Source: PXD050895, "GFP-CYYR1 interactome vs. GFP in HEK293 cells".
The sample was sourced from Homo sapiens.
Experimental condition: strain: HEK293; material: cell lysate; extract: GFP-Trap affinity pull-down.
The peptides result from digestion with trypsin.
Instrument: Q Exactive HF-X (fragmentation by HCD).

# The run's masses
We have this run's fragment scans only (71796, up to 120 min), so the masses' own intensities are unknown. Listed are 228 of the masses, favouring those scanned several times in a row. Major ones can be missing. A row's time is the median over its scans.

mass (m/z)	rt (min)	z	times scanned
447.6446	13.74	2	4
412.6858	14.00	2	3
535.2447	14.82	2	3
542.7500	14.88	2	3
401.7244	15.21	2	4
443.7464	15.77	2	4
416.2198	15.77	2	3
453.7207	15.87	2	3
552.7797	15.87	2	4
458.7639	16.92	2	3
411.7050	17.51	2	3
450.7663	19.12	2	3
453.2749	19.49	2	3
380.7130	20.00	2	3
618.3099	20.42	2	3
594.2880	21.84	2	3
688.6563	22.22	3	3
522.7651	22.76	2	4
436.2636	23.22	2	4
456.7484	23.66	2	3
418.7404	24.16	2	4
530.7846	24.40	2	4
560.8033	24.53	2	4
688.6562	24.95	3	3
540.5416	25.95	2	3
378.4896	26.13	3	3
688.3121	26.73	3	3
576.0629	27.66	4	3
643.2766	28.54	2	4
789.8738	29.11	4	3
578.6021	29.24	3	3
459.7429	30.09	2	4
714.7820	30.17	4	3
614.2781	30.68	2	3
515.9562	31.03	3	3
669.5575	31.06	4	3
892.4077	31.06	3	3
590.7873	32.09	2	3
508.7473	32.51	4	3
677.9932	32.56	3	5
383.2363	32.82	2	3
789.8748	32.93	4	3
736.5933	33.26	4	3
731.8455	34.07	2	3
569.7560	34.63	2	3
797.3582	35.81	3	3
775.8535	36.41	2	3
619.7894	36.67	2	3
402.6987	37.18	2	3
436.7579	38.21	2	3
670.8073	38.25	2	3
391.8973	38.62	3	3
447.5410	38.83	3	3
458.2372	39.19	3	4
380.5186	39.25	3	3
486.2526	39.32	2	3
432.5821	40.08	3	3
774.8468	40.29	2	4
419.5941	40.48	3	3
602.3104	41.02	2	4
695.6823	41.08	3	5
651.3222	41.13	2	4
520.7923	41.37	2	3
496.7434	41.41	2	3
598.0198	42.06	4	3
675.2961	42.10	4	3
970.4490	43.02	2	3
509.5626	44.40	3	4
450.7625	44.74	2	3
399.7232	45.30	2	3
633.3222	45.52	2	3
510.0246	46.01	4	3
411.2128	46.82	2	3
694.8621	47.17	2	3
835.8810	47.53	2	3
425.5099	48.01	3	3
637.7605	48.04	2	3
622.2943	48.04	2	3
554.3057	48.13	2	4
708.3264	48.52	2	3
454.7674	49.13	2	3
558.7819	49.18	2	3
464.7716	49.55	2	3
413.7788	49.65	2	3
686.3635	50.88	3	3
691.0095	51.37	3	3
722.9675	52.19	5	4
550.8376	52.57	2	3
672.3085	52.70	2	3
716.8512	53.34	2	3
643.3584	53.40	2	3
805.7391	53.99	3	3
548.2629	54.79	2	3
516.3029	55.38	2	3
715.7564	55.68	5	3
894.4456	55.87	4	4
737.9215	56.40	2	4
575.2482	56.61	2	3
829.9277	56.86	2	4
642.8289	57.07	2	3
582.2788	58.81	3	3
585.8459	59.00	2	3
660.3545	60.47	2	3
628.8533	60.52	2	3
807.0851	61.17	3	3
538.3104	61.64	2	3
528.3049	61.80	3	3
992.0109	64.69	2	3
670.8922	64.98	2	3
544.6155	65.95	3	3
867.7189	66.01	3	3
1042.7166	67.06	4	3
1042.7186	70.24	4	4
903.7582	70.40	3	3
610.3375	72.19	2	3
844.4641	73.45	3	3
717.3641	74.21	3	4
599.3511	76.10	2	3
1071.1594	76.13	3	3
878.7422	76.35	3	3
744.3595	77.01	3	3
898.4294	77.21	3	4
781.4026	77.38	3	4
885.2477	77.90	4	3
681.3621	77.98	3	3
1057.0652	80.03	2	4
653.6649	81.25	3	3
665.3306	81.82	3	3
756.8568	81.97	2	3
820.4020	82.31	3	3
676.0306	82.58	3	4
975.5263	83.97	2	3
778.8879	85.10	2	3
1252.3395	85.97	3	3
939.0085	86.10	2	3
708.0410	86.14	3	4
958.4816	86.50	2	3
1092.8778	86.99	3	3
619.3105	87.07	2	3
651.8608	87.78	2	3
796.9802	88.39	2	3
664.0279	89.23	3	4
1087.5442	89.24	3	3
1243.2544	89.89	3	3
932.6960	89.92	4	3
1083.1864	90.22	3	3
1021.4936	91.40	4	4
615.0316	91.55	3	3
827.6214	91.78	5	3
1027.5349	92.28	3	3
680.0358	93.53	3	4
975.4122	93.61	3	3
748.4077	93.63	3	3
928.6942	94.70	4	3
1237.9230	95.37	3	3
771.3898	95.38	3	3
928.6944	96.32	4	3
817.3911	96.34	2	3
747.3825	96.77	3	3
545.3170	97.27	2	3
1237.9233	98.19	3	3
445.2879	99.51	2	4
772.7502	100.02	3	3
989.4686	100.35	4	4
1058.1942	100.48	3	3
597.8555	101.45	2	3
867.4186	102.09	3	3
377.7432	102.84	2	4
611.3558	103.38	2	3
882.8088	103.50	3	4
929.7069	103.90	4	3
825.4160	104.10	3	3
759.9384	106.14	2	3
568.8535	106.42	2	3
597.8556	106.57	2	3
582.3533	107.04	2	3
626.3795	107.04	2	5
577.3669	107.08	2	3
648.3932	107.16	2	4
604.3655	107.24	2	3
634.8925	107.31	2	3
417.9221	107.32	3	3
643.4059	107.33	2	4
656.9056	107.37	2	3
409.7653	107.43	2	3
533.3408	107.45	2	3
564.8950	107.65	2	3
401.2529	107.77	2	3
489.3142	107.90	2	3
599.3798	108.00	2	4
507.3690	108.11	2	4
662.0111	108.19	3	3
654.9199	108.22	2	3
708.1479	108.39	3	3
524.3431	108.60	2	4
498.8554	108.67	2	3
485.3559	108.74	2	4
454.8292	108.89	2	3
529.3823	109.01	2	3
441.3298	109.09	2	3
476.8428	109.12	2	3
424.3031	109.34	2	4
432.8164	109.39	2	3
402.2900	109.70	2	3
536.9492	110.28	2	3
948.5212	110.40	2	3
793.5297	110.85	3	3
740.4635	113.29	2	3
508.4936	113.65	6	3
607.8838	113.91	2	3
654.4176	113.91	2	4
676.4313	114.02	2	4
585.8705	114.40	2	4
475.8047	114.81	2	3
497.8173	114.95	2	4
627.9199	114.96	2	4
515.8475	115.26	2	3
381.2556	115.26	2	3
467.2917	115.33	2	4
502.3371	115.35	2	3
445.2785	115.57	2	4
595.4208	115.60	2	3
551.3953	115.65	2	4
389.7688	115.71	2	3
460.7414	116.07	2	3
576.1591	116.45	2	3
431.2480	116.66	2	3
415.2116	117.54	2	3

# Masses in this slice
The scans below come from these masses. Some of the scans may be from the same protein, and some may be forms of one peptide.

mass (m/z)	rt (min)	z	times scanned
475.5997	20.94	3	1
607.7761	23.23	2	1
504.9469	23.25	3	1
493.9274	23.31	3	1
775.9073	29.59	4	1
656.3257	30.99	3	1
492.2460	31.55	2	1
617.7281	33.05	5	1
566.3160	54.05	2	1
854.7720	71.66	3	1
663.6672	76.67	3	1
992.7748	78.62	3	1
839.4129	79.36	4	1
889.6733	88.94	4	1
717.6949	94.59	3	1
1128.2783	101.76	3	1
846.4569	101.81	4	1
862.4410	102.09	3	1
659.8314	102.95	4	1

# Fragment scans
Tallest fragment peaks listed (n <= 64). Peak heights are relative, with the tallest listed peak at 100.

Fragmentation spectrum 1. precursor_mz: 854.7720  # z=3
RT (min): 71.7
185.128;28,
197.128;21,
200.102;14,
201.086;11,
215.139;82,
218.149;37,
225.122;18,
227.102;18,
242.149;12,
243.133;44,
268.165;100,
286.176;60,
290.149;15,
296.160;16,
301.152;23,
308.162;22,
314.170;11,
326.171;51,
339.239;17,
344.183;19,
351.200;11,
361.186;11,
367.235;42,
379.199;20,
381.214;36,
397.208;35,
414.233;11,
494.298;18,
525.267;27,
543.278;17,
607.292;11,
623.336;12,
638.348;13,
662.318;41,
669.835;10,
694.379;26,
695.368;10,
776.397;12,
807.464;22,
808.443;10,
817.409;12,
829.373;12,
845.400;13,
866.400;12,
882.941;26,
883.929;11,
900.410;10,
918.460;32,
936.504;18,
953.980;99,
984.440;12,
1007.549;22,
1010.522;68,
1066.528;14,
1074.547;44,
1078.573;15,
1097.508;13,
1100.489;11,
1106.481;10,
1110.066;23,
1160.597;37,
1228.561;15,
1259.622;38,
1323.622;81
First choice: ELTAQIAAGRAEGSEAAELAEIYAK, probability 0.99
Fragment assignments:
185.128;28 = IA internal,
197.128;21 = unknown,
200.102;14 = AQ internal,
201.086;11 = AE internal,
215.139;82 = a2,
218.149;37 = y2,
225.122;18 = b2-18,
227.102;18 = unknown,
242.149;12 = QI internal,
243.133;44 = b2,
268.165;100 = LTA-18 internal,
286.176;60 = LTA internal,
290.149;15 = unknown,
296.160;16 = AEL-18 internal,
301.152;23 = TAQ internal,
308.162;22 = unknown,
314.170;11 = AEL internal,
326.171;51 = b3-18,
339.239;17 = unknown,
344.183;19 = b3,
351.200;11 = unknown,
361.186;11 = unknown,
367.235;42 = unknown,
379.199;20 = unknown,
381.214;36 = y3,
397.208;35 = b4-18,
414.233;11 = LTAQ internal,
494.298;18 = y4,
525.267;27 = b5-18,
543.278;17 = b5,
607.292;11 = unknown,
623.336;12 = y5,
638.348;13 = b6-18,
662.318;41 = unknown,
669.835;10 = b14-17^2+,
694.379;26 = y6,
695.368;10 = unknown,
776.397;12 = unknown,
807.464;22 = y7,
808.443;10 = unknown,
817.409;12 = unknown,
829.373;12 = unknown,
845.400;13 = unknown,
866.400;12 = unknown,
882.941;26 = y17^2+,
883.929;11 = unknown,
900.410;10 = unknown,
918.460;32 = y18^2+,
936.504;18 = y8,
953.980;99 = y19^2+,
984.440;12 = unknown,
1007.549;22 = y9,
1010.522;68 = y20^2+,
1066.528;14 = unknown,
1074.547;44 = y21^2+,
1078.573;15 = y10,
1097.508;13 = unknown,
1100.489;11 = unknown,
1106.481;10 = unknown,
1110.066;23 = y22^2+,
1160.597;37 = y23^2+,
1228.561;15 = unknown,
1259.622;38 = unknown,
1323.622;81 = unknown

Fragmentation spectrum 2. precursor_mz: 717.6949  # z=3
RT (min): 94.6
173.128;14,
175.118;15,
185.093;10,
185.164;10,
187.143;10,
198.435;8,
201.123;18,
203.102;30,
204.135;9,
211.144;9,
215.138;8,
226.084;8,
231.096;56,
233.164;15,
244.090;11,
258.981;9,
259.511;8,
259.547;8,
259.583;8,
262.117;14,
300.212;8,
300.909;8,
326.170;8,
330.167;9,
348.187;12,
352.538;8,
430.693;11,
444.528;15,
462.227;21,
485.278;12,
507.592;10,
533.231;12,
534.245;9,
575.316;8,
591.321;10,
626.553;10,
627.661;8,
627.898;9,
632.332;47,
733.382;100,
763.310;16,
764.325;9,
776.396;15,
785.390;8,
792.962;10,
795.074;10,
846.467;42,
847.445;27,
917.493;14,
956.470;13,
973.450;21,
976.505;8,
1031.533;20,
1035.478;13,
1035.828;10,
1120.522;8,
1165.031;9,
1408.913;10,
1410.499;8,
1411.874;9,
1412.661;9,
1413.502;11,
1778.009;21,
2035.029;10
First choice: TEVNGFDPLFNAITGLNGSGK, probability 0.99
Fragment assignments:
173.128;14 = unknown,
175.118;15 = unknown,
185.093;10 = unknown,
185.164;10 = unknown,
187.143;10 = IT-28 internal,
198.435;8 = unknown,
201.123;18 = unknown,
203.102;30 = a2,
204.135;9 = y2,
211.144;9 = PL internal,
215.138;8 = IT internal,
226.084;8 = unknown,
231.096;56 = b2,
233.164;15 = unknown,
244.090;11 = unknown,
258.981;9 = unknown,
259.511;8 = unknown,
259.547;8 = unknown,
259.583;8 = unknown,
262.117;14 = FN internal,
300.212;8 = unknown,
300.909;8 = unknown,
326.170;8 = DPL internal,
330.167;9 = b3,
348.187;12 = y4,
352.538;8 = unknown,
430.693;11 = unknown,
444.528;15 = unknown,
462.227;21 = y5,
485.278;12 = unknown,
507.592;10 = unknown,
533.231;12 = unknown,
534.245;9 = unknown,
575.316;8 = y6,
591.321;10 = unknown,
626.553;10 = unknown,
627.661;8 = unknown,
627.898;9 = unknown,
632.332;47 = y7,
733.382;100 = y8,
763.310;16 = b7,
764.325;9 = unknown,
776.396;15 = unknown,
785.390;8 = unknown,
792.962;10 = unknown,
795.074;10 = unknown,
846.467;42 = y9,
847.445;27 = unknown,
917.493;14 = y10,
956.470;13 = unknown,
973.450;21 = b9,
976.505;8 = unknown,
1031.533;20 = y11,
1035.478;13 = unknown,
1035.828;10 = unknown,
1120.522;8 = b10,
1165.031;9 = unknown,
1408.913;10 = unknown,
1410.499;8 = unknown,
1411.874;9 = unknown,
1412.661;9 = unknown,
1413.502;11 = unknown,
1778.009;21 = unknown,
2035.029;10 = unknown

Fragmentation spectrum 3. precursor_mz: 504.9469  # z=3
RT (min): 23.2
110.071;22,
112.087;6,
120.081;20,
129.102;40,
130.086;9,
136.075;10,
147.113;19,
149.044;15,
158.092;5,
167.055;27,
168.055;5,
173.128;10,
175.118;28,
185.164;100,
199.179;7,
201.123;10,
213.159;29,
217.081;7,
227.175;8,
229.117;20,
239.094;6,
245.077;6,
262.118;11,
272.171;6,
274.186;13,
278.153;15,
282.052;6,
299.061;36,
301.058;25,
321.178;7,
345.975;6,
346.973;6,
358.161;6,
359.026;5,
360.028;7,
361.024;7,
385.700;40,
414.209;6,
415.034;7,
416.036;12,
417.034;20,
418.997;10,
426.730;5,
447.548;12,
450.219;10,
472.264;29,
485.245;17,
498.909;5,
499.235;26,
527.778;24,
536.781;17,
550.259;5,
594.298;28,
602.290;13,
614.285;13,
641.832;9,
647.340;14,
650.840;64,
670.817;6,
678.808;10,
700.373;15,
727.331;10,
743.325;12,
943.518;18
First choice: LVIDEPAKEKNEK, probability 0.99
Fragment assignments:
110.071;22 = unknown,
112.087;6 = unknown,
120.081;20 = unknown,
129.102;40 = y1-18,
130.086;9 = y1-17,
136.075;10 = unknown,
147.113;19 = y1,
149.044;15 = unknown,
158.092;5 = unknown,
167.055;27 = unknown,
168.055;5 = unknown,
173.128;10 = unknown,
175.118;28 = unknown,
185.164;100 = a2,
199.179;7 = unknown,
201.123;10 = unknown,
213.159;29 = b2,
217.081;7 = unknown,
227.175;8 = unknown,
229.117;20 = unknown,
239.094;6 = unknown,
245.077;6 = unknown,
262.118;11 = unknown,
272.171;6 = unknown,
274.186;13 = unknown,
278.153;15 = unknown,
282.052;6 = unknown,
299.061;36 = unknown,
301.058;25 = unknown,
321.178;7 = unknown,
345.975;6 = unknown,
346.973;6 = unknown,
358.161;6 = IDE internal,
359.026;5 = unknown,
360.028;7 = unknown,
361.024;7 = unknown,
385.700;40 = unknown,
414.209;6 = unknown,
415.034;7 = unknown,
416.036;12 = unknown,
417.034;20 = unknown,
418.997;10 = unknown,
426.730;5 = unknown,
447.548;12 = unknown,
450.219;10 = unknown,
472.264;29 = y8^2+,
485.245;17 = unknown,
498.909;5 = unknown,
499.235;26 = unknown,
527.778;24 = y9-18^2+,
536.781;17 = y9^2+,
550.259;5 = unknown,
594.298;28 = y10^2+,
602.290;13 = unknown,
614.285;13 = unknown,
641.832;9 = y11-18^2+,
647.340;14 = y5,
650.840;64 = y11^2+,
670.817;6 = unknown,
678.808;10 = unknown,
700.373;15 = y12^2+,
727.331;10 = unknown,
743.325;12 = unknown,
943.518;18 = y8

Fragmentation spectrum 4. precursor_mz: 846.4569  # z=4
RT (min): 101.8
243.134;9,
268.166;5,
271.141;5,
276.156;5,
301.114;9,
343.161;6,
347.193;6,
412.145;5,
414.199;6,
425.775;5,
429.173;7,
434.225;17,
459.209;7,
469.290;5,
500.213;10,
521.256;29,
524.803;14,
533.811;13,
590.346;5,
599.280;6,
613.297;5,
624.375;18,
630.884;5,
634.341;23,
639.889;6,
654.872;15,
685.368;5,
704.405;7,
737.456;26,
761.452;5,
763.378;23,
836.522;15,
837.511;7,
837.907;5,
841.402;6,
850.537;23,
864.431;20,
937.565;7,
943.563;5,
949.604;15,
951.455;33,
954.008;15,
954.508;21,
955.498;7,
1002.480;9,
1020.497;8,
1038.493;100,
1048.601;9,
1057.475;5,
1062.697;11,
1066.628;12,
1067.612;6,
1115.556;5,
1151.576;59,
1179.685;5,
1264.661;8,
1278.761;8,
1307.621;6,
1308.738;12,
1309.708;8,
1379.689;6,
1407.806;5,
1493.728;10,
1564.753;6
First choice: IVPAKDLVLLSEIEVAQANDIISSTEISSAEK, probability 0.98
Fragment assignments:
243.134;9 = EI internal,
268.166;5 = VPA internal,
271.141;5 = AQA internal,
276.156;5 = y2,
301.114;9 = AND internal,
343.161;6 = NDI internal,
347.193;6 = y3,
412.145;5 = unknown,
414.199;6 = ANDI internal,
425.775;5 = unknown,
429.173;7 = QAND internal,
434.225;17 = y4,
459.209;7 = SEIE internal,
469.290;5 = unknown,
500.213;10 = unknown,
521.256;29 = y5,
524.803;14 = unknown,
533.811;13 = unknown,
590.346;5 = unknown,
599.280;6 = unknown,
613.297;5 = unknown,
624.375;18 = b6,
630.884;5 = b12-18^2+,
634.341;23 = y6,
639.889;6 = b12^2+,
654.872;15 = unknown,
685.368;5 = unknown,
704.405;7 = unknown,
737.456;26 = b7,
761.452;5 = unknown,
763.378;23 = y7,
836.522;15 = b8,
837.511;7 = unknown,
837.907;5 = y16-18^2+,
841.402;6 = unknown,
850.537;23 = unknown,
864.431;20 = y8,
937.565;7 = unknown,
943.563;5 = unknown,
949.604;15 = b9,
951.455;33 = y9,
954.008;15 = unknown,
954.508;21 = unknown,
955.498;7 = unknown,
1002.480;9 = unknown,
1020.497;8 = y10-18,
1038.493;100 = y10,
1048.601;9 = unknown,
1057.475;5 = unknown,
1062.697;11 = b10,
1066.628;12 = unknown,
1067.612;6 = unknown,
1115.556;5 = unknown,
1151.576;59 = y11,
1179.685;5 = unknown,
1264.661;8 = y12,
1278.761;8 = b12,
1307.621;6 = unknown,
1308.738;12 = unknown,
1309.708;8 = unknown,
1379.689;6 = y13,
1407.806;5 = unknown,
1493.728;10 = y14,
1564.753;6 = y15

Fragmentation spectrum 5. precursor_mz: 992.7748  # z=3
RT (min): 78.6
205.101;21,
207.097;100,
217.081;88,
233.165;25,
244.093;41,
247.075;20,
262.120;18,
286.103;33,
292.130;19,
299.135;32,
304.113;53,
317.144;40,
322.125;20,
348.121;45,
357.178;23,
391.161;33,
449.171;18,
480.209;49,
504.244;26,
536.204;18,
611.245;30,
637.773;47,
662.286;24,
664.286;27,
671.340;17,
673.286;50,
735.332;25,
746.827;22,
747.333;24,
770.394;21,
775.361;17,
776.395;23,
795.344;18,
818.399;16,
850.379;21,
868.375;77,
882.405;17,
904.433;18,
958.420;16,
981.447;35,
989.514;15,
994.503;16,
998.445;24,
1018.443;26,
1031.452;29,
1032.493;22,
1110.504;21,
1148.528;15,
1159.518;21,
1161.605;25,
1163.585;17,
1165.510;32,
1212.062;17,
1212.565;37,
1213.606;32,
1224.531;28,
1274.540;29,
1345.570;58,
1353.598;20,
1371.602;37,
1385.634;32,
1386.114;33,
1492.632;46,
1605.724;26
First choice: STQYMKEYQDAFLFNELKGETMDTS, probability 0.90
Fragment assignments:
205.101;21 = unknown,
207.097;100 = y2,
217.081;88 = DT internal,
233.165;25 = unknown,
244.093;41 = QD internal,
247.075;20 = MD internal,
262.120;18 = FN internal,
286.103;33 = unknown,
292.130;19 = QY internal,
299.135;32 = b3-18,
304.113;53 = y3-18,
317.144;40 = b3,
322.125;20 = y3,
348.121;45 = TMD internal,
357.178;23 = NEL internal,
391.161;33 = FNE internal,
449.171;18 = TMDT internal,
480.209;49 = b4,
504.244;26 = LFNE internal,
536.204;18 = y5-18,
611.245;30 = b5,
637.773;47 = b10^2+,
662.286;24 = unknown,
664.286;27 = b11-18^2+,
671.340;17 = unknown,
673.286;50 = b11^2+,
735.332;25 = unknown,
746.827;22 = b12^2+,
747.333;24 = b12^2+ isotope,
770.394;21 = unknown,
775.361;17 = unknown,
776.395;23 = unknown,
795.344;18 = unknown,
818.399;16 = unknown,
850.379;21 = b7-18,
868.375;77 = b7,
882.405;17 = unknown,
904.433;18 = unknown,
958.420;16 = unknown,
981.447;35 = y9,
989.514;15 = unknown,
994.503;16 = unknown,
998.445;24 = b16^2+,
1018.443;26 = unknown,
1031.452;29 = b8,
1032.493;22 = unknown,
1110.504;21 = y10,
1148.528;15 = unknown,
1159.518;21 = b9,
1161.605;25 = unknown,
1163.585;17 = unknown,
1165.510;32 = unknown,
1212.062;17 = b20^2+,
1212.565;37 = b20^2+ isotope,
1213.606;32 = unknown,
1224.531;28 = y11,
1274.540;29 = b10,
1345.570;58 = b11,
1353.598;20 = y12-18,
1371.602;37 = y12,
1385.634;32 = b23^2+,
1386.114;33 = y23-17^2+,
1492.632;46 = b12,
1605.724;26 = b13

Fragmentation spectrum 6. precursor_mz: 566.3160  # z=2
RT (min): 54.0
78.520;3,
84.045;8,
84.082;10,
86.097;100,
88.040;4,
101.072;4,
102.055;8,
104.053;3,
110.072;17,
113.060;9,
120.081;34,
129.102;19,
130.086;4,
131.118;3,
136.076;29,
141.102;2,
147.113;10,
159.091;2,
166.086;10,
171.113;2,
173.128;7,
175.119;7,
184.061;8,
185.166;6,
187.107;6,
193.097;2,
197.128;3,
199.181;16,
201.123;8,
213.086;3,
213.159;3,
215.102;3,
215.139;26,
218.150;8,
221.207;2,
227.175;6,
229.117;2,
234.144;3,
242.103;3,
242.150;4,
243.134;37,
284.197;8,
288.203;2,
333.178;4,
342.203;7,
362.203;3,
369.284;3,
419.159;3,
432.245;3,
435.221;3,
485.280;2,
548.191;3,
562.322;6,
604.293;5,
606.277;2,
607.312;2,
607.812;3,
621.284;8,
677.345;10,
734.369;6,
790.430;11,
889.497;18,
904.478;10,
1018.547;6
First choice: IEVLDSLQSK, probability 0.99
Fragment assignments:
78.520;3 = unknown,
84.045;8 = immonium E-18,
84.082;10 = immonium K-17,
86.097;100 = immonium L/I,
88.040;4 = immonium D,
101.072;4 = immonium Q,
102.055;8 = immonium E,
104.053;3 = unknown,
110.072;17 = unknown,
113.060;9 = unknown,
120.081;34 = unknown,
129.102;19 = y1-18,
130.086;4 = y1-17,
131.118;3 = unknown,
136.076;29 = unknown,
141.102;2 = unknown,
147.113;10 = y1,
159.091;2 = unknown,
166.086;10 = unknown,
171.113;2 = unknown,
173.128;7 = SL-28 internal,
175.119;7 = unknown,
184.061;8 = unknown,
185.166;6 = VL-28 internal,
187.107;6 = unknown,
193.097;2 = unknown,
197.128;3 = unknown,
199.181;16 = unknown,
201.123;8 = SL internal,
213.086;3 = unknown,
213.159;3 = VL internal,
215.102;3 = unknown,
215.139;26 = a2,
218.150;8 = unknown,
221.207;2 = unknown,
227.175;6 = unknown,
229.117;2 = EV internal,
234.144;3 = y2,
242.103;3 = unknown,
242.150;4 = LQ internal,
243.134;37 = b2,
284.197;8 = unknown,
288.203;2 = unknown,
333.178;4 = unknown,
342.203;7 = b3,
362.203;3 = y3,
369.284;3 = unknown,
419.159;3 = unknown,
432.245;3 = unknown,
435.221;3 = unknown,
485.280;2 = unknown,
548.191;3 = unknown,
562.322;6 = y5,
604.293;5 = unknown,
606.277;2 = unknown,
607.312;2 = unknown,
607.812;3 = unknown,
621.284;8 = unknown,
677.345;10 = y6,
734.369;6 = unknown,
790.430;11 = y7,
889.497;18 = y8,
904.478;10 = unknown,
1018.547;6 = y9

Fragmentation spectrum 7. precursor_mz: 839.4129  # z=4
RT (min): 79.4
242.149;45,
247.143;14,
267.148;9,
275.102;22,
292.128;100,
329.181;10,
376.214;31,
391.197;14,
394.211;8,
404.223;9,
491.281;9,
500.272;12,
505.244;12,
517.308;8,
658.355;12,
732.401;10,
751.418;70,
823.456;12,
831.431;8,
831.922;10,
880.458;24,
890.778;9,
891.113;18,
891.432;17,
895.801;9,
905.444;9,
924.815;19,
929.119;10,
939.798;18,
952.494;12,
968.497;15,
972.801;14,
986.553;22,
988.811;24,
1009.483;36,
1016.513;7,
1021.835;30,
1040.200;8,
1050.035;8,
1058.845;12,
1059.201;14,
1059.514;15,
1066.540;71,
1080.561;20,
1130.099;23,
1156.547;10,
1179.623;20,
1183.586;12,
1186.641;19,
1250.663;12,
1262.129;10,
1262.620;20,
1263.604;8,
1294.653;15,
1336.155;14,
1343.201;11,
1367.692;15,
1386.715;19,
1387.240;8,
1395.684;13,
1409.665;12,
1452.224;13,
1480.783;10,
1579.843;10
First choice: YQVFFFGTHETAFLGPKDLFPYEESKEK, probability 0.90
Fragment assignments:
242.149;45 = unknown,
247.143;14 = unknown,
267.148;9 = unknown,
275.102;22 = b2-17,
292.128;100 = b2,
329.181;10 = unknown,
376.214;31 = unknown,
391.197;14 = b3,
394.211;8 = VFF internal,
404.223;9 = unknown,
491.281;9 = y4,
500.272;12 = unknown,
505.244;12 = y8^2+,
517.308;8 = unknown,
658.355;12 = unknown,
732.401;10 = unknown,
751.418;70 = unknown,
823.456;12 = unknown,
831.431;8 = unknown,
831.922;10 = unknown,
880.458;24 = unknown,
890.778;9 = y23^3+,
891.113;18 = y23^3+ isotope,
891.432;17 = unknown,
895.801;9 = unknown,
905.444;9 = unknown,
924.815;19 = unknown,
929.119;10 = unknown,
939.798;18 = y24^3+,
952.494;12 = unknown,
968.497;15 = unknown,
972.801;14 = unknown,
986.553;22 = unknown,
988.811;24 = y25^3+,
1009.483;36 = y8,
1016.513;7 = unknown,
1021.835;30 = y26^3+,
1040.200;8 = unknown,
1050.035;8 = y18^2+,
1058.845;12 = unknown,
1059.201;14 = unknown,
1059.514;15 = unknown,
1066.540;71 = unknown,
1080.561;20 = unknown,
1130.099;23 = unknown,
1156.547;10 = y9,
1179.623;20 = unknown,
1183.586;12 = unknown,
1186.641;19 = unknown,
1250.663;12 = unknown,
1262.129;10 = y22^2+,
1262.620;20 = y22^2+ isotope,
1263.604;8 = unknown,
1294.653;15 = unknown,
1336.155;14 = unknown,
1343.201;11 = unknown,
1367.692;15 = unknown,
1386.715;19 = unknown,
1387.240;8 = unknown,
1395.684;13 = unknown,
1409.665;12 = unknown,
1452.224;13 = unknown,
1480.783;10 = unknown,
1579.843;10 = unknown

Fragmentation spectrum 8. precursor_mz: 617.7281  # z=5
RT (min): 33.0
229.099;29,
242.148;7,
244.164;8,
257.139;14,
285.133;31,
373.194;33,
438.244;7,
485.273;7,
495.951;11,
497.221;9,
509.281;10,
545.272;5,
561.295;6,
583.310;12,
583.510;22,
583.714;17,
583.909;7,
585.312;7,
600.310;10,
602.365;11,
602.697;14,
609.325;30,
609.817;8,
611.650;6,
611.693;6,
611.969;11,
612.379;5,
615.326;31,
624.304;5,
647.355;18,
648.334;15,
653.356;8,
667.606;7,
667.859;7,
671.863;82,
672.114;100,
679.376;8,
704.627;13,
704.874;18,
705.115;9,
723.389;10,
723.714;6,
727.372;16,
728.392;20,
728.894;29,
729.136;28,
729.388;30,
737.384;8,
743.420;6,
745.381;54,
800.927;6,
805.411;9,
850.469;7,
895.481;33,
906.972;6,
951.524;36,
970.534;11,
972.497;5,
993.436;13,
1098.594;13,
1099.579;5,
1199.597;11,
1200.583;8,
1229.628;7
First choice: ATPMPSRPSTTPFIDKKPTSAKPSSTTPR, probability 0.90
Fragment assignments:
229.099;29 = unknown,
242.148;7 = a3,
244.164;8 = unknown,
257.139;14 = unknown,
285.133;31 = unknown,
373.194;33 = y7^2+,
438.244;7 = unknown,
485.273;7 = PTSAK internal,
495.951;11 = y14^3+,
497.221;9 = unknown,
509.281;10 = unknown,
545.272;5 = unknown,
561.295;6 = y5,
583.310;12 = y27^5+,
583.510;22 = y27^5+ isotope,
583.714;17 = y27^5+ 2nd isotope,
583.909;7 = y27^5+ 3rd isotope,
585.312;7 = unknown,
600.310;10 = unknown,
602.365;11 = unknown,
602.697;14 = unknown,
609.325;30 = unknown,
609.817;8 = unknown,
611.650;6 = unknown,
611.693;6 = unknown,
611.969;11 = unknown,
612.379;5 = unknown,
615.326;31 = y12^2+,
624.304;5 = unknown,
647.355;18 = unknown,
648.334;15 = y6,
653.356;8 = y18^3+,
667.606;7 = unknown,
667.859;7 = unknown,
671.863;82 = unknown,
672.114;100 = unknown,
679.376;8 = y13^2+,
704.627;13 = unknown,
704.874;18 = unknown,
705.115;9 = unknown,
723.389;10 = unknown,
723.714;6 = unknown,
727.372;16 = y7-18,
728.392;20 = unknown,
728.894;29 = unknown,
729.136;28 = unknown,
729.388;30 = unknown,
737.384;8 = unknown,
743.420;6 = y14^2+,
745.381;54 = y7,
800.927;6 = y15^2+,
805.411;9 = unknown,
850.469;7 = unknown,
895.481;33 = y25^3+,
906.972;6 = unknown,
951.524;36 = unknown,
970.534;11 = y18-18^2+,
972.497;5 = unknown,
993.436;13 = unknown,
1098.594;13 = unknown,
1099.579;5 = unknown,
1199.597;11 = unknown,
1200.583;8 = unknown,
1229.628;7 = y12
Probable co-eluting peptide: HFTILDAPGHK [z=2] - b2 285.133, y4 438.244, y5 509.281, y6 624.304, y9 951.524, y10 1098.594

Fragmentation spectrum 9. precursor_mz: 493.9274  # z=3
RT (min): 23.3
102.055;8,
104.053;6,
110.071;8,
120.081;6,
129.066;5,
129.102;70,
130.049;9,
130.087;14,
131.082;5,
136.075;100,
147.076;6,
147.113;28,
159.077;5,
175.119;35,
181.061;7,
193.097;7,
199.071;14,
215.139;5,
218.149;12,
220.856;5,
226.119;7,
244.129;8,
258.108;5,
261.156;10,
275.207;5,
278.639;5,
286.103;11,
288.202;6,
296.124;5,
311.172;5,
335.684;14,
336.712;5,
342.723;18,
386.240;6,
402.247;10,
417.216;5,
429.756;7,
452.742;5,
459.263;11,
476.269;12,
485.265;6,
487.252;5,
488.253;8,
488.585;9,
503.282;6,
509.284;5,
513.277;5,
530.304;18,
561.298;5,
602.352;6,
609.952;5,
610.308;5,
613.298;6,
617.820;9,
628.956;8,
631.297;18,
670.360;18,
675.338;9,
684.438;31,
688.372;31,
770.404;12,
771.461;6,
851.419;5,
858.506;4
First choice: KAEEKYEVLENK, probability 0.90
Fragment assignments:
102.055;8 = immonium E,
104.053;6 = unknown,
110.071;8 = unknown,
120.081;6 = unknown,
129.066;5 = unknown,
129.102;70 = y1-18,
130.049;9 = unknown,
130.087;14 = y1-17,
131.082;5 = y2^2+,
136.075;100 = immonium Y,
147.076;6 = unknown,
147.113;28 = y1,
159.077;5 = unknown,
175.119;35 = unknown,
181.061;7 = unknown,
193.097;7 = unknown,
199.071;14 = unknown,
215.139;5 = unknown,
218.149;12 = unknown,
220.856;5 = unknown,
226.119;7 = unknown,
244.129;8 = y2-17,
258.108;5 = unknown,
261.156;10 = y2,
275.207;5 = unknown,
278.639;5 = unknown,
286.103;11 = unknown,
288.202;6 = unknown,
296.124;5 = unknown,
311.172;5 = b3-18,
335.684;14 = unknown,
336.712;5 = unknown,
342.723;18 = unknown,
386.240;6 = unknown,
402.247;10 = unknown,
417.216;5 = unknown,
429.756;7 = unknown,
452.742;5 = unknown,
459.263;11 = unknown,
476.269;12 = unknown,
485.265;6 = y4-18,
487.252;5 = unknown,
488.253;8 = prec-17^3+,
488.585;9 = prec-17^3+ isotope,
503.282;6 = y4,
509.284;5 = unknown,
513.277;5 = unknown,
530.304;18 = unknown,
561.298;5 = unknown,
602.352;6 = y5,
609.952;5 = unknown,
610.308;5 = b10^2+,
613.298;6 = unknown,
617.820;9 = unknown,
628.956;8 = unknown,
631.297;18 = unknown,
670.360;18 = unknown,
675.338;9 = unknown,
684.438;31 = unknown,
688.372;31 = unknown,
770.404;12 = unknown,
771.461;6 = unknown,
851.419;5 = unknown,
858.506;4 = unknown
Probable co-eluting peptide: KDTAASGYGTQNIR [z=3] - y1 175.119, y2 288.202, y3 402.247, b5 487.252, y4 530.304, y6 688.372

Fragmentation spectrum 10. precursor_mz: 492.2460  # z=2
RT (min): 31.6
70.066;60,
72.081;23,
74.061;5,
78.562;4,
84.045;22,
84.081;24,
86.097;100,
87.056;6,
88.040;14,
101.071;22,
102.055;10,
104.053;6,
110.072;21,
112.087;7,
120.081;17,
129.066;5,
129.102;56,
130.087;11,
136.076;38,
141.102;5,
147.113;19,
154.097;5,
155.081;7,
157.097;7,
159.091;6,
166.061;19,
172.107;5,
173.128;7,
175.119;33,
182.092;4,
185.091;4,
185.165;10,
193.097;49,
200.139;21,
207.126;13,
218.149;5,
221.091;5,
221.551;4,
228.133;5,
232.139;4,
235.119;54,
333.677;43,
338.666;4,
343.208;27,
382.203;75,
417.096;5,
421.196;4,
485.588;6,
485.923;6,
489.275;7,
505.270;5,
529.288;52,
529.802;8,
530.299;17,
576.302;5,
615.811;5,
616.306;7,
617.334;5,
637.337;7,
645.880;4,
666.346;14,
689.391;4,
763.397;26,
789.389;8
First choice: GYPHWPAR, probability 0.99
Fragment assignments:
70.066;60 = immonium P,
72.081;23 = unknown,
74.061;5 = unknown,
78.562;4 = unknown,
84.045;22 = unknown,
84.081;24 = unknown,
86.097;100 = unknown,
87.056;6 = unknown,
88.040;14 = unknown,
101.071;22 = unknown,
102.055;10 = unknown,
104.053;6 = unknown,
110.072;21 = immonium H,
112.087;7 = immonium R-17,
120.081;17 = unknown,
129.066;5 = unknown,
129.102;56 = unknown,
130.087;11 = unknown,
136.076;38 = immonium Y,
141.102;5 = unknown,
147.113;19 = unknown,
154.097;5 = unknown,
155.081;7 = unknown,
157.097;7 = unknown,
159.091;6 = immonium W,
166.061;19 = unknown,
172.107;5 = unknown,
173.128;7 = unknown,
175.119;33 = y1,
182.092;4 = unknown,
185.091;4 = unknown,
185.165;10 = unknown,
193.097;49 = a2,
200.139;21 = unknown,
207.126;13 = unknown,
218.149;5 = unknown,
221.091;5 = b2,
221.551;4 = unknown,
228.133;5 = unknown,
232.139;4 = unknown,
235.119;54 = PH internal,
333.677;43 = y5^2+,
338.666;4 = unknown,
343.208;27 = y3,
382.203;75 = y6^2+,
417.096;5 = unknown,
421.196;4 = PHW internal,
485.588;6 = unknown,
485.923;6 = unknown,
489.275;7 = unknown,
505.270;5 = unknown,
529.288;52 = y4,
529.802;8 = unknown,
530.299;17 = unknown,
576.302;5 = unknown,
615.811;5 = unknown,
616.306;7 = unknown,
617.334;5 = unknown,
637.337;7 = unknown,
645.880;4 = unknown,
666.346;14 = y5,
689.391;4 = unknown,
763.397;26 = y6,
789.389;8 = unknown

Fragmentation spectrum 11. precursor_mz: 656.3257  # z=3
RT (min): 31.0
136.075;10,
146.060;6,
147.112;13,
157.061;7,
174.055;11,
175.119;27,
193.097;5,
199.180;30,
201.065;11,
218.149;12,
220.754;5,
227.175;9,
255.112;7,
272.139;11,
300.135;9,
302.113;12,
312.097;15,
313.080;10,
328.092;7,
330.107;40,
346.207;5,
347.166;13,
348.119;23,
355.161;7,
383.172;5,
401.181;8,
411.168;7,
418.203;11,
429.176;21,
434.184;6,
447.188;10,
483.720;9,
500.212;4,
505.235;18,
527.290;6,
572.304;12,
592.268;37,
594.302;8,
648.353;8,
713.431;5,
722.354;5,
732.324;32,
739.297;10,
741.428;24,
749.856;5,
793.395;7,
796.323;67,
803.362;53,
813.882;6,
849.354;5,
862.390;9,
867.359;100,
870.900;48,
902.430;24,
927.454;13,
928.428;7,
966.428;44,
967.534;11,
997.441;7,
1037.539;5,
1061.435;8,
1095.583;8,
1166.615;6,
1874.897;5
First choice: LLNQQREYEAQQQYR, probability 0.99
Fragment assignments:
136.075;10 = immonium Y,
146.060;6 = unknown,
147.112;13 = unknown,
157.061;7 = unknown,
174.055;11 = unknown,
175.119;27 = y1,
193.097;5 = unknown,
199.180;30 = a2,
201.065;11 = unknown,
218.149;12 = unknown,
220.754;5 = unknown,
227.175;9 = b2,
255.112;7 = unknown,
272.139;11 = unknown,
300.135;9 = unknown,
302.113;12 = unknown,
312.097;15 = unknown,
313.080;10 = unknown,
328.092;7 = unknown,
330.107;40 = unknown,
346.207;5 = unknown,
347.166;13 = unknown,
348.119;23 = unknown,
355.161;7 = unknown,
383.172;5 = unknown,
401.181;8 = unknown,
411.168;7 = unknown,
418.203;11 = unknown,
429.176;21 = unknown,
434.184;6 = unknown,
447.188;10 = unknown,
483.720;9 = unknown,
500.212;4 = unknown,
505.235;18 = unknown,
527.290;6 = unknown,
572.304;12 = unknown,
592.268;37 = unknown,
594.302;8 = y4,
648.353;8 = unknown,
713.431;5 = unknown,
722.354;5 = y5,
732.324;32 = unknown,
739.297;10 = unknown,
741.428;24 = unknown,
749.856;5 = y11^2+,
793.395;7 = y6,
796.323;67 = unknown,
803.362;53 = unknown,
813.882;6 = y12^2+,
849.354;5 = unknown,
862.390;9 = y13-17^2+,
867.359;100 = unknown,
870.900;48 = y13^2+,
902.430;24 = unknown,
927.454;13 = y14^2+,
928.428;7 = unknown,
966.428;44 = unknown,
967.534;11 = unknown,
997.441;7 = unknown,
1037.539;5 = unknown,
1061.435;8 = unknown,
1095.583;8 = unknown,
1166.615;6 = unknown,
1874.897;5 = unknown
Probable co-eluting peptide: REQITLPEQAK [z=2] - y1 147.112, y2 218.149, y3 346.207, b4 527.290, y5 572.304, b6 741.428, b9 1095.583, b10 1166.615

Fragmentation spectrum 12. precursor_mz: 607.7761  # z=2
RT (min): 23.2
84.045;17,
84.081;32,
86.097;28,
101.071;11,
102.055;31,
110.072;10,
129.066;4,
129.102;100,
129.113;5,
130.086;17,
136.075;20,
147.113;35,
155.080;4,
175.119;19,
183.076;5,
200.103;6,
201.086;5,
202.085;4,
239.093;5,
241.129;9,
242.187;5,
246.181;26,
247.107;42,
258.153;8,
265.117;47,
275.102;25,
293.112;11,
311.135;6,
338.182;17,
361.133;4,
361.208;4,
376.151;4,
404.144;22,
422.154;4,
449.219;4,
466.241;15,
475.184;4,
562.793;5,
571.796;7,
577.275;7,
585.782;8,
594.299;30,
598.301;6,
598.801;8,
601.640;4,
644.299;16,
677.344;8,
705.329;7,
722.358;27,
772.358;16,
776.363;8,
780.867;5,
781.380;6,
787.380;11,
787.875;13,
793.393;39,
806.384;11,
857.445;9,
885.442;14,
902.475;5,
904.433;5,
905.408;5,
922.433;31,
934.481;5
Against scan 11, this peptide measures about 752.42 Da lighter. Shared peaks include that scan's y1, y4, y5 and y6.
First choice: EYEAQQQYR, probability 0.99
Fragment assignments:
84.045;17 = immonium E-18,
84.081;32 = unknown,
86.097;28 = unknown,
101.071;11 = immonium Q,
102.055;31 = a1,
110.072;10 = unknown,
129.066;4 = unknown,
129.102;100 = unknown,
129.113;5 = immonium R,
130.086;17 = unknown,
136.075;20 = immonium Y,
147.113;35 = unknown,
155.080;4 = unknown,
175.119;19 = y1,
183.076;5 = EA-18 internal,
200.103;6 = AQ internal,
201.086;5 = EA internal,
202.085;4 = unknown,
239.093;5 = unknown,
241.129;9 = unknown,
242.187;5 = unknown,
246.181;26 = unknown,
247.107;42 = unknown,
258.153;8 = unknown,
265.117;47 = a2,
275.102;25 = b2-18,
293.112;11 = b2,
311.135;6 = unknown,
338.182;17 = y2,
361.133;4 = unknown,
361.208;4 = unknown,
376.151;4 = unknown,
404.144;22 = b3-18,
422.154;4 = b3,
449.219;4 = y3-17,
466.241;15 = y3,
475.184;4 = b4-18,
562.793;5 = unknown,
571.796;7 = unknown,
577.275;7 = y4-17,
585.782;8 = unknown,
594.299;30 = y4,
598.301;6 = unknown,
598.801;8 = unknown,
601.640;4 = unknown,
644.299;16 = unknown,
677.344;8 = unknown,
705.329;7 = y5-17,
722.358;27 = y5,
772.358;16 = unknown,
776.363;8 = y6-17,
780.867;5 = unknown,
781.380;6 = unknown,
787.380;11 = unknown,
787.875;13 = unknown,
793.393;39 = y6,
806.384;11 = unknown,
857.445;9 = unknown,
885.442;14 = unknown,
902.475;5 = unknown,
904.433;5 = y7-18,
905.408;5 = y7-17,
922.433;31 = y7,
934.481;5 = unknown

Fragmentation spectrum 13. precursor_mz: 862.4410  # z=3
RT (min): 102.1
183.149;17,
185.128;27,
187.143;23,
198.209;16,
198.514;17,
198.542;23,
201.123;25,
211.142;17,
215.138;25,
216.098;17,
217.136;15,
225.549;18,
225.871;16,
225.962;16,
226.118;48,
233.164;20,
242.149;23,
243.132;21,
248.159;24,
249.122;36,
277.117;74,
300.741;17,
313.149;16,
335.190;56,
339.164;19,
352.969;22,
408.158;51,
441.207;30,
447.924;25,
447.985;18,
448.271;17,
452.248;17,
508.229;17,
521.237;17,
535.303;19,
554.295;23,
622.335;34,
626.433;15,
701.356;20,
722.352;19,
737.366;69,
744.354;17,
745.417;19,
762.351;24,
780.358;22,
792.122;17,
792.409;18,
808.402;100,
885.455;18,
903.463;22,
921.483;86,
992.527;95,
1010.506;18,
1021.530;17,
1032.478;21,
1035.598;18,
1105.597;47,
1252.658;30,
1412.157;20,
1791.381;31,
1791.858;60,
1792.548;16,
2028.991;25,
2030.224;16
First choice: FEMLSTAPQSQLFLALADSSISTK, probability 0.99
Fragment assignments:
183.149;17 = unknown,
185.128;27 = LA internal,
187.143;23 = unknown,
198.209;16 = unknown,
198.514;17 = unknown,
198.542;23 = unknown,
201.123;25 = LS internal,
211.142;17 = unknown,
215.138;25 = unknown,
216.098;17 = QS internal,
217.136;15 = unknown,
225.549;18 = unknown,
225.871;16 = unknown,
225.962;16 = unknown,
226.118;48 = PQ internal,
233.164;20 = unknown,
242.149;23 = QL internal,
243.132;21 = unknown,
248.159;24 = y2,
249.122;36 = a2,
277.117;74 = b2,
300.741;17 = unknown,
313.149;16 = PQS internal,
335.190;56 = y3,
339.164;19 = unknown,
352.969;22 = unknown,
408.158;51 = b3,
441.207;30 = PQSQ internal,
447.924;25 = unknown,
447.985;18 = unknown,
448.271;17 = y4,
452.248;17 = y9-18^2+,
508.229;17 = unknown,
521.237;17 = b4,
535.303;19 = y5,
554.295;23 = unknown,
622.335;34 = y6,
626.433;15 = unknown,
701.356;20 = PQSQLF internal,
722.352;19 = unknown,
737.366;69 = y7,
744.354;17 = unknown,
745.417;19 = unknown,
762.351;24 = b7-18,
780.358;22 = b7,
792.122;17 = unknown,
792.409;18 = unknown,
808.402;100 = y8,
885.455;18 = unknown,
903.463;22 = y9-18,
921.483;86 = y9,
992.527;95 = y10,
1010.506;18 = unknown,
1021.530;17 = unknown,
1032.478;21 = unknown,
1035.598;18 = unknown,
1105.597;47 = y11,
1252.658;30 = y12,
1412.157;20 = unknown,
1791.381;31 = unknown,
1791.858;60 = unknown,
1792.548;16 = unknown,
2028.991;25 = unknown,
2030.224;16 = unknown

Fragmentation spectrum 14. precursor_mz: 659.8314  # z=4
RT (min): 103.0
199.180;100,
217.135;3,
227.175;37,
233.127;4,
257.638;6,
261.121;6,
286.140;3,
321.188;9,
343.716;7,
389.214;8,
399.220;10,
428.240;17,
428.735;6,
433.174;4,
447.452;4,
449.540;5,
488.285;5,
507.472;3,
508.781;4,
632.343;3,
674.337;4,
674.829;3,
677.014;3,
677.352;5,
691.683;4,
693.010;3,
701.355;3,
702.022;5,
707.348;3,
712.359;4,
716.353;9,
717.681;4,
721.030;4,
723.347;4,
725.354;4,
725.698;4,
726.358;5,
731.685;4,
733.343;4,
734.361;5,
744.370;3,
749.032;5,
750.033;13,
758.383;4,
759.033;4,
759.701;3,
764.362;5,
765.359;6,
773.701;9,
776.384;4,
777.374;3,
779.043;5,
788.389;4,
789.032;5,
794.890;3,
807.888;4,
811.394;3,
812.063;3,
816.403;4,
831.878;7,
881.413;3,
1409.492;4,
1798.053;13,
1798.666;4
First choice: unidentified

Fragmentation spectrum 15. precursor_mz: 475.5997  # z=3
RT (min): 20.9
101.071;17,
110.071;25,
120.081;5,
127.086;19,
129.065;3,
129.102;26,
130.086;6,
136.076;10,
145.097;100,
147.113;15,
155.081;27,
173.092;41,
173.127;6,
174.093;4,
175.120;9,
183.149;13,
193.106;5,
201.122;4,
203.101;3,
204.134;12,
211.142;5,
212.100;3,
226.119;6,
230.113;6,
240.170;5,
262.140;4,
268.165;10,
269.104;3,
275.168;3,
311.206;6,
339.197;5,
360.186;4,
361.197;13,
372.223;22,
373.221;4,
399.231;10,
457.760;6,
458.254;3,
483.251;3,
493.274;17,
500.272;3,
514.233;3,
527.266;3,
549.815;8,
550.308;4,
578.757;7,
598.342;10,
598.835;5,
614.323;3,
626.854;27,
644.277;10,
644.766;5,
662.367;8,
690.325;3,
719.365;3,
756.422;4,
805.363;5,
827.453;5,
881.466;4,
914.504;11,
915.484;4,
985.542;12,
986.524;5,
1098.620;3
First choice: TAGPIASAQKQPAGK, probability 0.99
Fragment assignments:
101.071;17 = immonium Q,
110.071;25 = unknown,
120.081;5 = unknown,
127.086;19 = unknown,
129.065;3 = AG internal,
129.102;26 = y1-18,
130.086;6 = y1-17,
136.076;10 = unknown,
145.097;100 = a2,
147.113;15 = y1,
155.081;27 = b2-18,
173.092;41 = b2,
173.127;6 = unknown,
174.093;4 = unknown,
175.120;9 = unknown,
183.149;13 = PI-28 internal,
193.106;5 = unknown,
201.122;4 = unknown,
203.101;3 = unknown,
204.134;12 = y2,
211.142;5 = PI internal,
212.100;3 = b3-18,
226.119;6 = QP internal,
230.113;6 = b3,
240.170;5 = unknown,
262.140;4 = unknown,
268.165;10 = GPI internal,
269.104;3 = unknown,
275.168;3 = y3,
311.206;6 = unknown,
339.197;5 = unknown,
360.186;4 = unknown,
361.197;13 = unknown,
372.223;22 = y4,
373.221;4 = unknown,
399.231;10 = y12^3+,
457.760;6 = y9^2+,
458.254;3 = unknown,
483.251;3 = y5-17,
493.274;17 = y10^2+,
500.272;3 = unknown,
514.233;3 = unknown,
527.266;3 = unknown,
549.815;8 = y11^2+,
550.308;4 = unknown,
578.757;7 = unknown,
598.342;10 = y12^2+,
598.835;5 = unknown,
614.323;3 = unknown,
626.854;27 = y13^2+,
644.277;10 = unknown,
644.766;5 = unknown,
662.367;8 = y14^2+,
690.325;3 = unknown,
719.365;3 = unknown,
756.422;4 = unknown,
805.363;5 = unknown,
827.453;5 = unknown,
881.466;4 = unknown,
914.504;11 = y9,
915.484;4 = unknown,
985.542;12 = y10,
986.524;5 = unknown,
1098.620;3 = y11

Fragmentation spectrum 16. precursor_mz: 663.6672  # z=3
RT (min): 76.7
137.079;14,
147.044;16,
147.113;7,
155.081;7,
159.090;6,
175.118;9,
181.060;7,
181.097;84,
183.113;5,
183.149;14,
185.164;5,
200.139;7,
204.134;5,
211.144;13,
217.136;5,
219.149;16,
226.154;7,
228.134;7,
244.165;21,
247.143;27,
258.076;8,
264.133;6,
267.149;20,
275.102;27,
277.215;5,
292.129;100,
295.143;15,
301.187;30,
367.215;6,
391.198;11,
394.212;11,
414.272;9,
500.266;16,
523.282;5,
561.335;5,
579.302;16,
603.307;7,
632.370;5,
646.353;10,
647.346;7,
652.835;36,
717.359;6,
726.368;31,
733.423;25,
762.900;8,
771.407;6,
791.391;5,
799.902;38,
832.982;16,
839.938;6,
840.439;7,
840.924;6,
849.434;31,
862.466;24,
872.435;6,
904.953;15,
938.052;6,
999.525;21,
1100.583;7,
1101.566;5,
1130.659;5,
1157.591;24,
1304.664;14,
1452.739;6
Relative to scan 7, this peptide measures about 1365.64 Da lighter. The peaks in common include that scan's b2 and b3. Moved by the same mass, divided by the ion's charge: that scan's y18^2+ to 367.215 (y7^2+ here), y22^2+ to 579.302 (y11^2+ here).
First choice: YQVFFFGTHETAFLGPK, probability 0.99
Fragment assignments:
137.079;14 = unknown,
147.044;16 = unknown,
147.113;7 = y1,
155.081;7 = GP internal,
159.090;6 = unknown,
175.118;9 = unknown,
181.060;7 = unknown,
181.097;84 = unknown,
183.113;5 = unknown,
183.149;14 = unknown,
185.164;5 = unknown,
200.139;7 = QV-28 internal,
204.134;5 = unknown,
211.144;13 = unknown,
217.136;5 = unknown,
219.149;16 = VF-28 internal,
226.154;7 = y2-18,
228.134;7 = QV internal,
244.165;21 = y2,
247.143;27 = VF internal,
258.076;8 = unknown,
264.133;6 = a2,
267.149;20 = FF-28 internal,
275.102;27 = b2-17,
277.215;5 = unknown,
292.129;100 = b2,
295.143;15 = FF internal,
301.187;30 = y3,
367.215;6 = y7^2+,
391.198;11 = b3,
394.212;11 = VFF internal,
414.272;9 = y4,
500.266;16 = y9^2+,
523.282;5 = unknown,
561.335;5 = y5,
579.302;16 = y11^2+,
603.307;7 = unknown,
632.370;5 = y6,
646.353;10 = unknown,
647.346;7 = unknown,
652.835;36 = y12^2+,
717.359;6 = y13-18^2+,
726.368;31 = y13^2+,
733.423;25 = y7,
762.900;8 = unknown,
771.407;6 = unknown,
791.391;5 = y14-17^2+,
799.902;38 = y14^2+,
832.982;16 = unknown,
839.938;6 = unknown,
840.439;7 = y15-18^2+,
840.924;6 = y15-17^2+,
849.434;31 = y15^2+,
862.466;24 = y8,
872.435;6 = unknown,
904.953;15 = y16-17^2+,
938.052;6 = unknown,
999.525;21 = y9,
1100.583;7 = unknown,
1101.566;5 = unknown,
1130.659;5 = unknown,
1157.591;24 = y11,
1304.664;14 = y12,
1452.739;6 = unknown

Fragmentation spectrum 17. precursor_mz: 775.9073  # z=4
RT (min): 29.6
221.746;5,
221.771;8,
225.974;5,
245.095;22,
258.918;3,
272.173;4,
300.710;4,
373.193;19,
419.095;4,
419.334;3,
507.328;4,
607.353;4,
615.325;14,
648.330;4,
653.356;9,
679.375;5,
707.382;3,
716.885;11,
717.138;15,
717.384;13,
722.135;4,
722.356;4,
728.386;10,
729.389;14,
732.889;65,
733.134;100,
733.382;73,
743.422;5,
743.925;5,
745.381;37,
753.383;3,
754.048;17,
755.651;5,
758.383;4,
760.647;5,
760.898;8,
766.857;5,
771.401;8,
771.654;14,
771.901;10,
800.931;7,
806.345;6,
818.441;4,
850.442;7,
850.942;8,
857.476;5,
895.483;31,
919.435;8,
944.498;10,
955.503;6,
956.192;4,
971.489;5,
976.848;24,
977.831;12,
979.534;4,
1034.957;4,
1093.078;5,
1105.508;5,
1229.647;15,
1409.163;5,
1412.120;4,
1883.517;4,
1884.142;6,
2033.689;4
Compared with scan 8, this peptide measures about 16.00 Da heavier. The peaks in common include that scan's y7^2+, y12, y12^2+, y13^2+, y14^2+, y15^2+, y18^3+ and y25^3+.
First choice: ATPM[+15.9949]PSRPSTTPFIDKKPTSAKPSSTTPR, probability 0.90
Fragment assignments:
221.746;5 = unknown,
221.771;8 = unknown,
225.974;5 = unknown,
245.095;22 = unknown,
258.918;3 = unknown,
272.173;4 = y2,
300.710;4 = unknown,
373.193;19 = y7^2+,
419.095;4 = unknown,
419.334;3 = unknown,
507.328;4 = unknown,
607.353;4 = unknown,
615.325;14 = y12^2+,
648.330;4 = y6,
653.356;9 = y18^3+,
679.375;5 = y13^2+,
707.382;3 = unknown,
716.885;11 = unknown,
717.138;15 = unknown,
717.384;13 = unknown,
722.135;4 = unknown,
722.356;4 = unknown,
728.386;10 = unknown,
729.389;14 = unknown,
732.889;65 = y27^4+,
733.134;100 = y27^4+ isotope,
733.382;73 = y27^4+ 2nd isotope,
743.422;5 = y14^2+,
743.925;5 = y14^2+ isotope,
745.381;37 = y7,
753.383;3 = unknown,
754.048;17 = unknown,
755.651;5 = unknown,
758.383;4 = unknown,
760.647;5 = unknown,
760.898;8 = unknown,
766.857;5 = unknown,
771.401;8 = prec-18^4+,
771.654;14 = prec-17^4+,
771.901;10 = prec-17^4+ isotope,
800.931;7 = y15^2+,
806.345;6 = unknown,
818.441;4 = b23^3+,
850.442;7 = unknown,
850.942;8 = unknown,
857.476;5 = y16^2+,
895.483;31 = y25^3+,
919.435;8 = unknown,
944.498;10 = y9,
955.503;6 = unknown,
956.192;4 = unknown,
971.489;5 = unknown,
976.848;24 = y27^3+,
977.831;12 = unknown,
979.534;4 = y18^2+,
1034.957;4 = unknown,
1093.078;5 = unknown,
1105.508;5 = unknown,
1229.647;15 = y12,
1409.163;5 = unknown,
1412.120;4 = unknown,
1883.517;4 = unknown,
1884.142;6 = unknown,
2033.689;4 = unknown

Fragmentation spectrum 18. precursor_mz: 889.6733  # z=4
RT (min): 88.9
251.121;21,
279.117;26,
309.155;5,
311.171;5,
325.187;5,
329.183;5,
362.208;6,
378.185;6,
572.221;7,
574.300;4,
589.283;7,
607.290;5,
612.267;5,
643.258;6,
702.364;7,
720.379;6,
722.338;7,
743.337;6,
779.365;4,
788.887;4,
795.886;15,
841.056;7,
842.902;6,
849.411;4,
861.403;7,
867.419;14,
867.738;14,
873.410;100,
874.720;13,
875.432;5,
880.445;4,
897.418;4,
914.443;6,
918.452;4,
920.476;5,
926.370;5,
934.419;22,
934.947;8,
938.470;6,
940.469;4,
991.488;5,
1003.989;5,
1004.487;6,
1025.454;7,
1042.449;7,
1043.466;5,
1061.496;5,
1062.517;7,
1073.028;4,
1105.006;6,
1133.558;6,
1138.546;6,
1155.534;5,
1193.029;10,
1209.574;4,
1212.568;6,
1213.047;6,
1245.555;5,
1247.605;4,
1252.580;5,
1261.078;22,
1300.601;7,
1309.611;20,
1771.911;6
First choice: FMVQTIFAPPNTSDMEAVWKEAKPDELMDSK, probability 0.99
Fragment assignments:
251.121;21 = a2,
279.117;26 = b2,
309.155;5 = PPN internal,
311.171;5 = VQT-18 internal,
325.187;5 = unknown,
329.183;5 = VQT internal,
362.208;6 = TIF internal,
378.185;6 = b3,
572.221;7 = unknown,
574.300;4 = unknown,
589.283;7 = b5-18,
607.290;5 = b5,
612.267;5 = PPNTSD internal,
643.258;6 = unknown,
702.364;7 = b6-18,
720.379;6 = b6,
722.338;7 = y6,
743.337;6 = unknown,
779.365;4 = unknown,
788.887;4 = y13^2+,
795.886;15 = unknown,
841.056;7 = y22^3+,
842.902;6 = unknown,
849.411;4 = unknown,
861.403;7 = unknown,
867.419;14 = unknown,
867.738;14 = unknown,
873.410;100 = y23^3+,
874.720;13 = unknown,
875.432;5 = unknown,
880.445;4 = unknown,
897.418;4 = unknown,
914.443;6 = unknown,
918.452;4 = unknown,
920.476;5 = b8-18,
926.370;5 = unknown,
934.419;22 = y8,
934.947;8 = unknown,
938.470;6 = b8,
940.469;4 = unknown,
991.488;5 = unknown,
1003.989;5 = y17^2+,
1004.487;6 = y17^2+ isotope,
1025.454;7 = unknown,
1042.449;7 = unknown,
1043.466;5 = unknown,
1061.496;5 = y18^2+,
1062.517;7 = y9,
1073.028;4 = unknown,
1105.006;6 = y19^2+,
1133.558;6 = y10,
1138.546;6 = b20-18^2+,
1155.534;5 = y20^2+,
1193.029;10 = unknown,
1209.574;4 = unknown,
1212.568;6 = y21^2+,
1213.047;6 = unknown,
1245.555;5 = y11-17,
1247.605;4 = b22^2+,
1252.580;5 = y22-17^2+,
1261.078;22 = y22^2+,
1300.601;7 = y23-18^2+,
1309.611;20 = y23^2+,
1771.911;6 = unknown

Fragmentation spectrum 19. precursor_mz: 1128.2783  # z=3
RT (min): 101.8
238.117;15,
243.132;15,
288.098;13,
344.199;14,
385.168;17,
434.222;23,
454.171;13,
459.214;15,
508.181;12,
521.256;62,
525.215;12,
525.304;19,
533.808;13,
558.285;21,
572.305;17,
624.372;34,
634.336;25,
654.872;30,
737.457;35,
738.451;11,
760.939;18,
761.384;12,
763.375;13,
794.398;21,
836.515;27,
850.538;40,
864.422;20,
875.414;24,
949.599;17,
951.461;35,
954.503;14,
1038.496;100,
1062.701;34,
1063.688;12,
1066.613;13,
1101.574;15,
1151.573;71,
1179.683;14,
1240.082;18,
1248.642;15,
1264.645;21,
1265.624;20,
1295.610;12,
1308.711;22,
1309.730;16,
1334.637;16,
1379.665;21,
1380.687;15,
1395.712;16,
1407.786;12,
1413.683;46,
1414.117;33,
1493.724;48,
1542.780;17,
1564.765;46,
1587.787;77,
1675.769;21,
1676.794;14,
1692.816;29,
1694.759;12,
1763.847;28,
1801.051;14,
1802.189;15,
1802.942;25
The same neutral mass as scan 4, at another charge and at about the same time. The peaks in common include that scan's y8, y9, y10, y11, y12, y13, y14 and y15.
First choice: IVPAKDLVLLSEIEVAQANDIISSTEISSAEK, probability 0.99
Fragment assignments:
238.117;15 = unknown,
243.132;15 = EI internal,
288.098;13 = unknown,
344.199;14 = unknown,
385.168;17 = unknown,
434.222;23 = y4,
454.171;13 = unknown,
459.214;15 = unknown,
508.181;12 = unknown,
521.256;62 = y5,
525.215;12 = unknown,
525.304;19 = PAKDL internal,
533.808;13 = unknown,
558.285;21 = unknown,
572.305;17 = unknown,
624.372;34 = b6,
634.336;25 = y6,
654.872;30 = unknown,
737.457;35 = b7,
738.451;11 = unknown,
760.939;18 = b14^2+,
761.384;12 = unknown,
763.375;13 = y7,
794.398;21 = unknown,
836.515;27 = b8,
850.538;40 = unknown,
864.422;20 = y8,
875.414;24 = unknown,
949.599;17 = b9,
951.461;35 = y9,
954.503;14 = unknown,
1038.496;100 = y10,
1062.701;34 = b10,
1063.688;12 = unknown,
1066.613;13 = unknown,
1101.574;15 = unknown,
1151.573;71 = y11,
1179.683;14 = unknown,
1240.082;18 = unknown,
1248.642;15 = unknown,
1264.645;21 = y12,
1265.624;20 = y24-17^2+,
1295.610;12 = unknown,
1308.711;22 = unknown,
1309.730;16 = unknown,
1334.637;16 = unknown,
1379.665;21 = y13,
1380.687;15 = unknown,
1395.712;16 = unknown,
1407.786;12 = unknown,
1413.683;46 = unknown,
1414.117;33 = unknown,
1493.724;48 = y14,
1542.780;17 = unknown,
1564.765;46 = y15,
1587.787;77 = unknown,
1675.769;21 = y16-17,
1676.794;14 = unknown,
1692.816;29 = y16,
1694.759;12 = unknown,
1763.847;28 = y17,
1801.051;14 = b17-18,
1802.189;15 = unknown,
1802.942;25 = unknown

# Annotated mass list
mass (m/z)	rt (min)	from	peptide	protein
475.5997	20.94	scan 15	TAGPIASAQKQPAGK	MAP4
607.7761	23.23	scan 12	EYEAQQQYR	ABCF3
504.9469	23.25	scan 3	LVIDEPAKEKNEK	HDGF
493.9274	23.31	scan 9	KAEEKYEVLENK	SMC2
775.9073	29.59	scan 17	ATPM[+15.9949]PSRPSTTPFIDKKPTSAKPSSTTPR	MAP4
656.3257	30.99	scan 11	LLNQQREYEAQQQYR	ABCF3
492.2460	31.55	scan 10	GYPHWPAR	HDGF (or a close relative)
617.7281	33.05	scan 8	ATPMPSRPSTTPFIDKKPTSAKPSSTTPR	MAP4
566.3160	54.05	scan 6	IEVLDSLQSK	MFN2
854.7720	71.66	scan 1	ELTAQIAAGRAEGSEAAELAEIYAK	ABCF3
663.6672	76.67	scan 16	YQVFFFGTHETAFLGPK	HDGF
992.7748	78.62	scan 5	STQYMKEYQDAFLFNELKGETMDTS	RUVBL2
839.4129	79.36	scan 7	YQVFFFGTHETAFLGPKDLFPYEESKEK	HDGF
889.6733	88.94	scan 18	FMVQTIFAPPNTSDMEAVWKEAKPDELMDSK	VAPA
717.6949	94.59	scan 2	TEVNGFDPLFNAITGLNGSGK	SMC2
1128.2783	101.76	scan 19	IVPAKDLVLLSEIEVAQANDIISSTEISSAEK	MAP4
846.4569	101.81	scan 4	IVPAKDLVLLSEIEVAQANDIISSTEISSAEK	MAP4
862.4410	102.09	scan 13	FEMLSTAPQSQLFLALADSSISTK	DALRD3
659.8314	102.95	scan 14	not assigned	-

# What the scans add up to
- Scans 1, 11 and 12: 3 peptides of ATP-binding cassette sub-family F member 3 (ABCF3, Q9NUQ8). These scans cover residues 270-294 and 420-434 of its 709 residues.
- Scans 2 and 9: 2 peptides of Structural maintenance of chromosomes protein 2 (SMC2, O95347). These scans cover residues 18-38 and 768-779 of its 1197 residues.
- Scans 3, 7, 10 and 16: 4 peptides of Hepatoma-derived growth factor (HDGF, P51858). These scans cover residues 22-29, 45-72 and 139-151 of its 240 residues. 1 of the peptides could also come from a close relative.
- Scans 4, 8, 15, 17 and 19: 3 peptides of Microtubule-associated protein 4 (MAP4, P27816). These scans cover residues 404-435, 891-919 and 977-991 of its 1152 residues.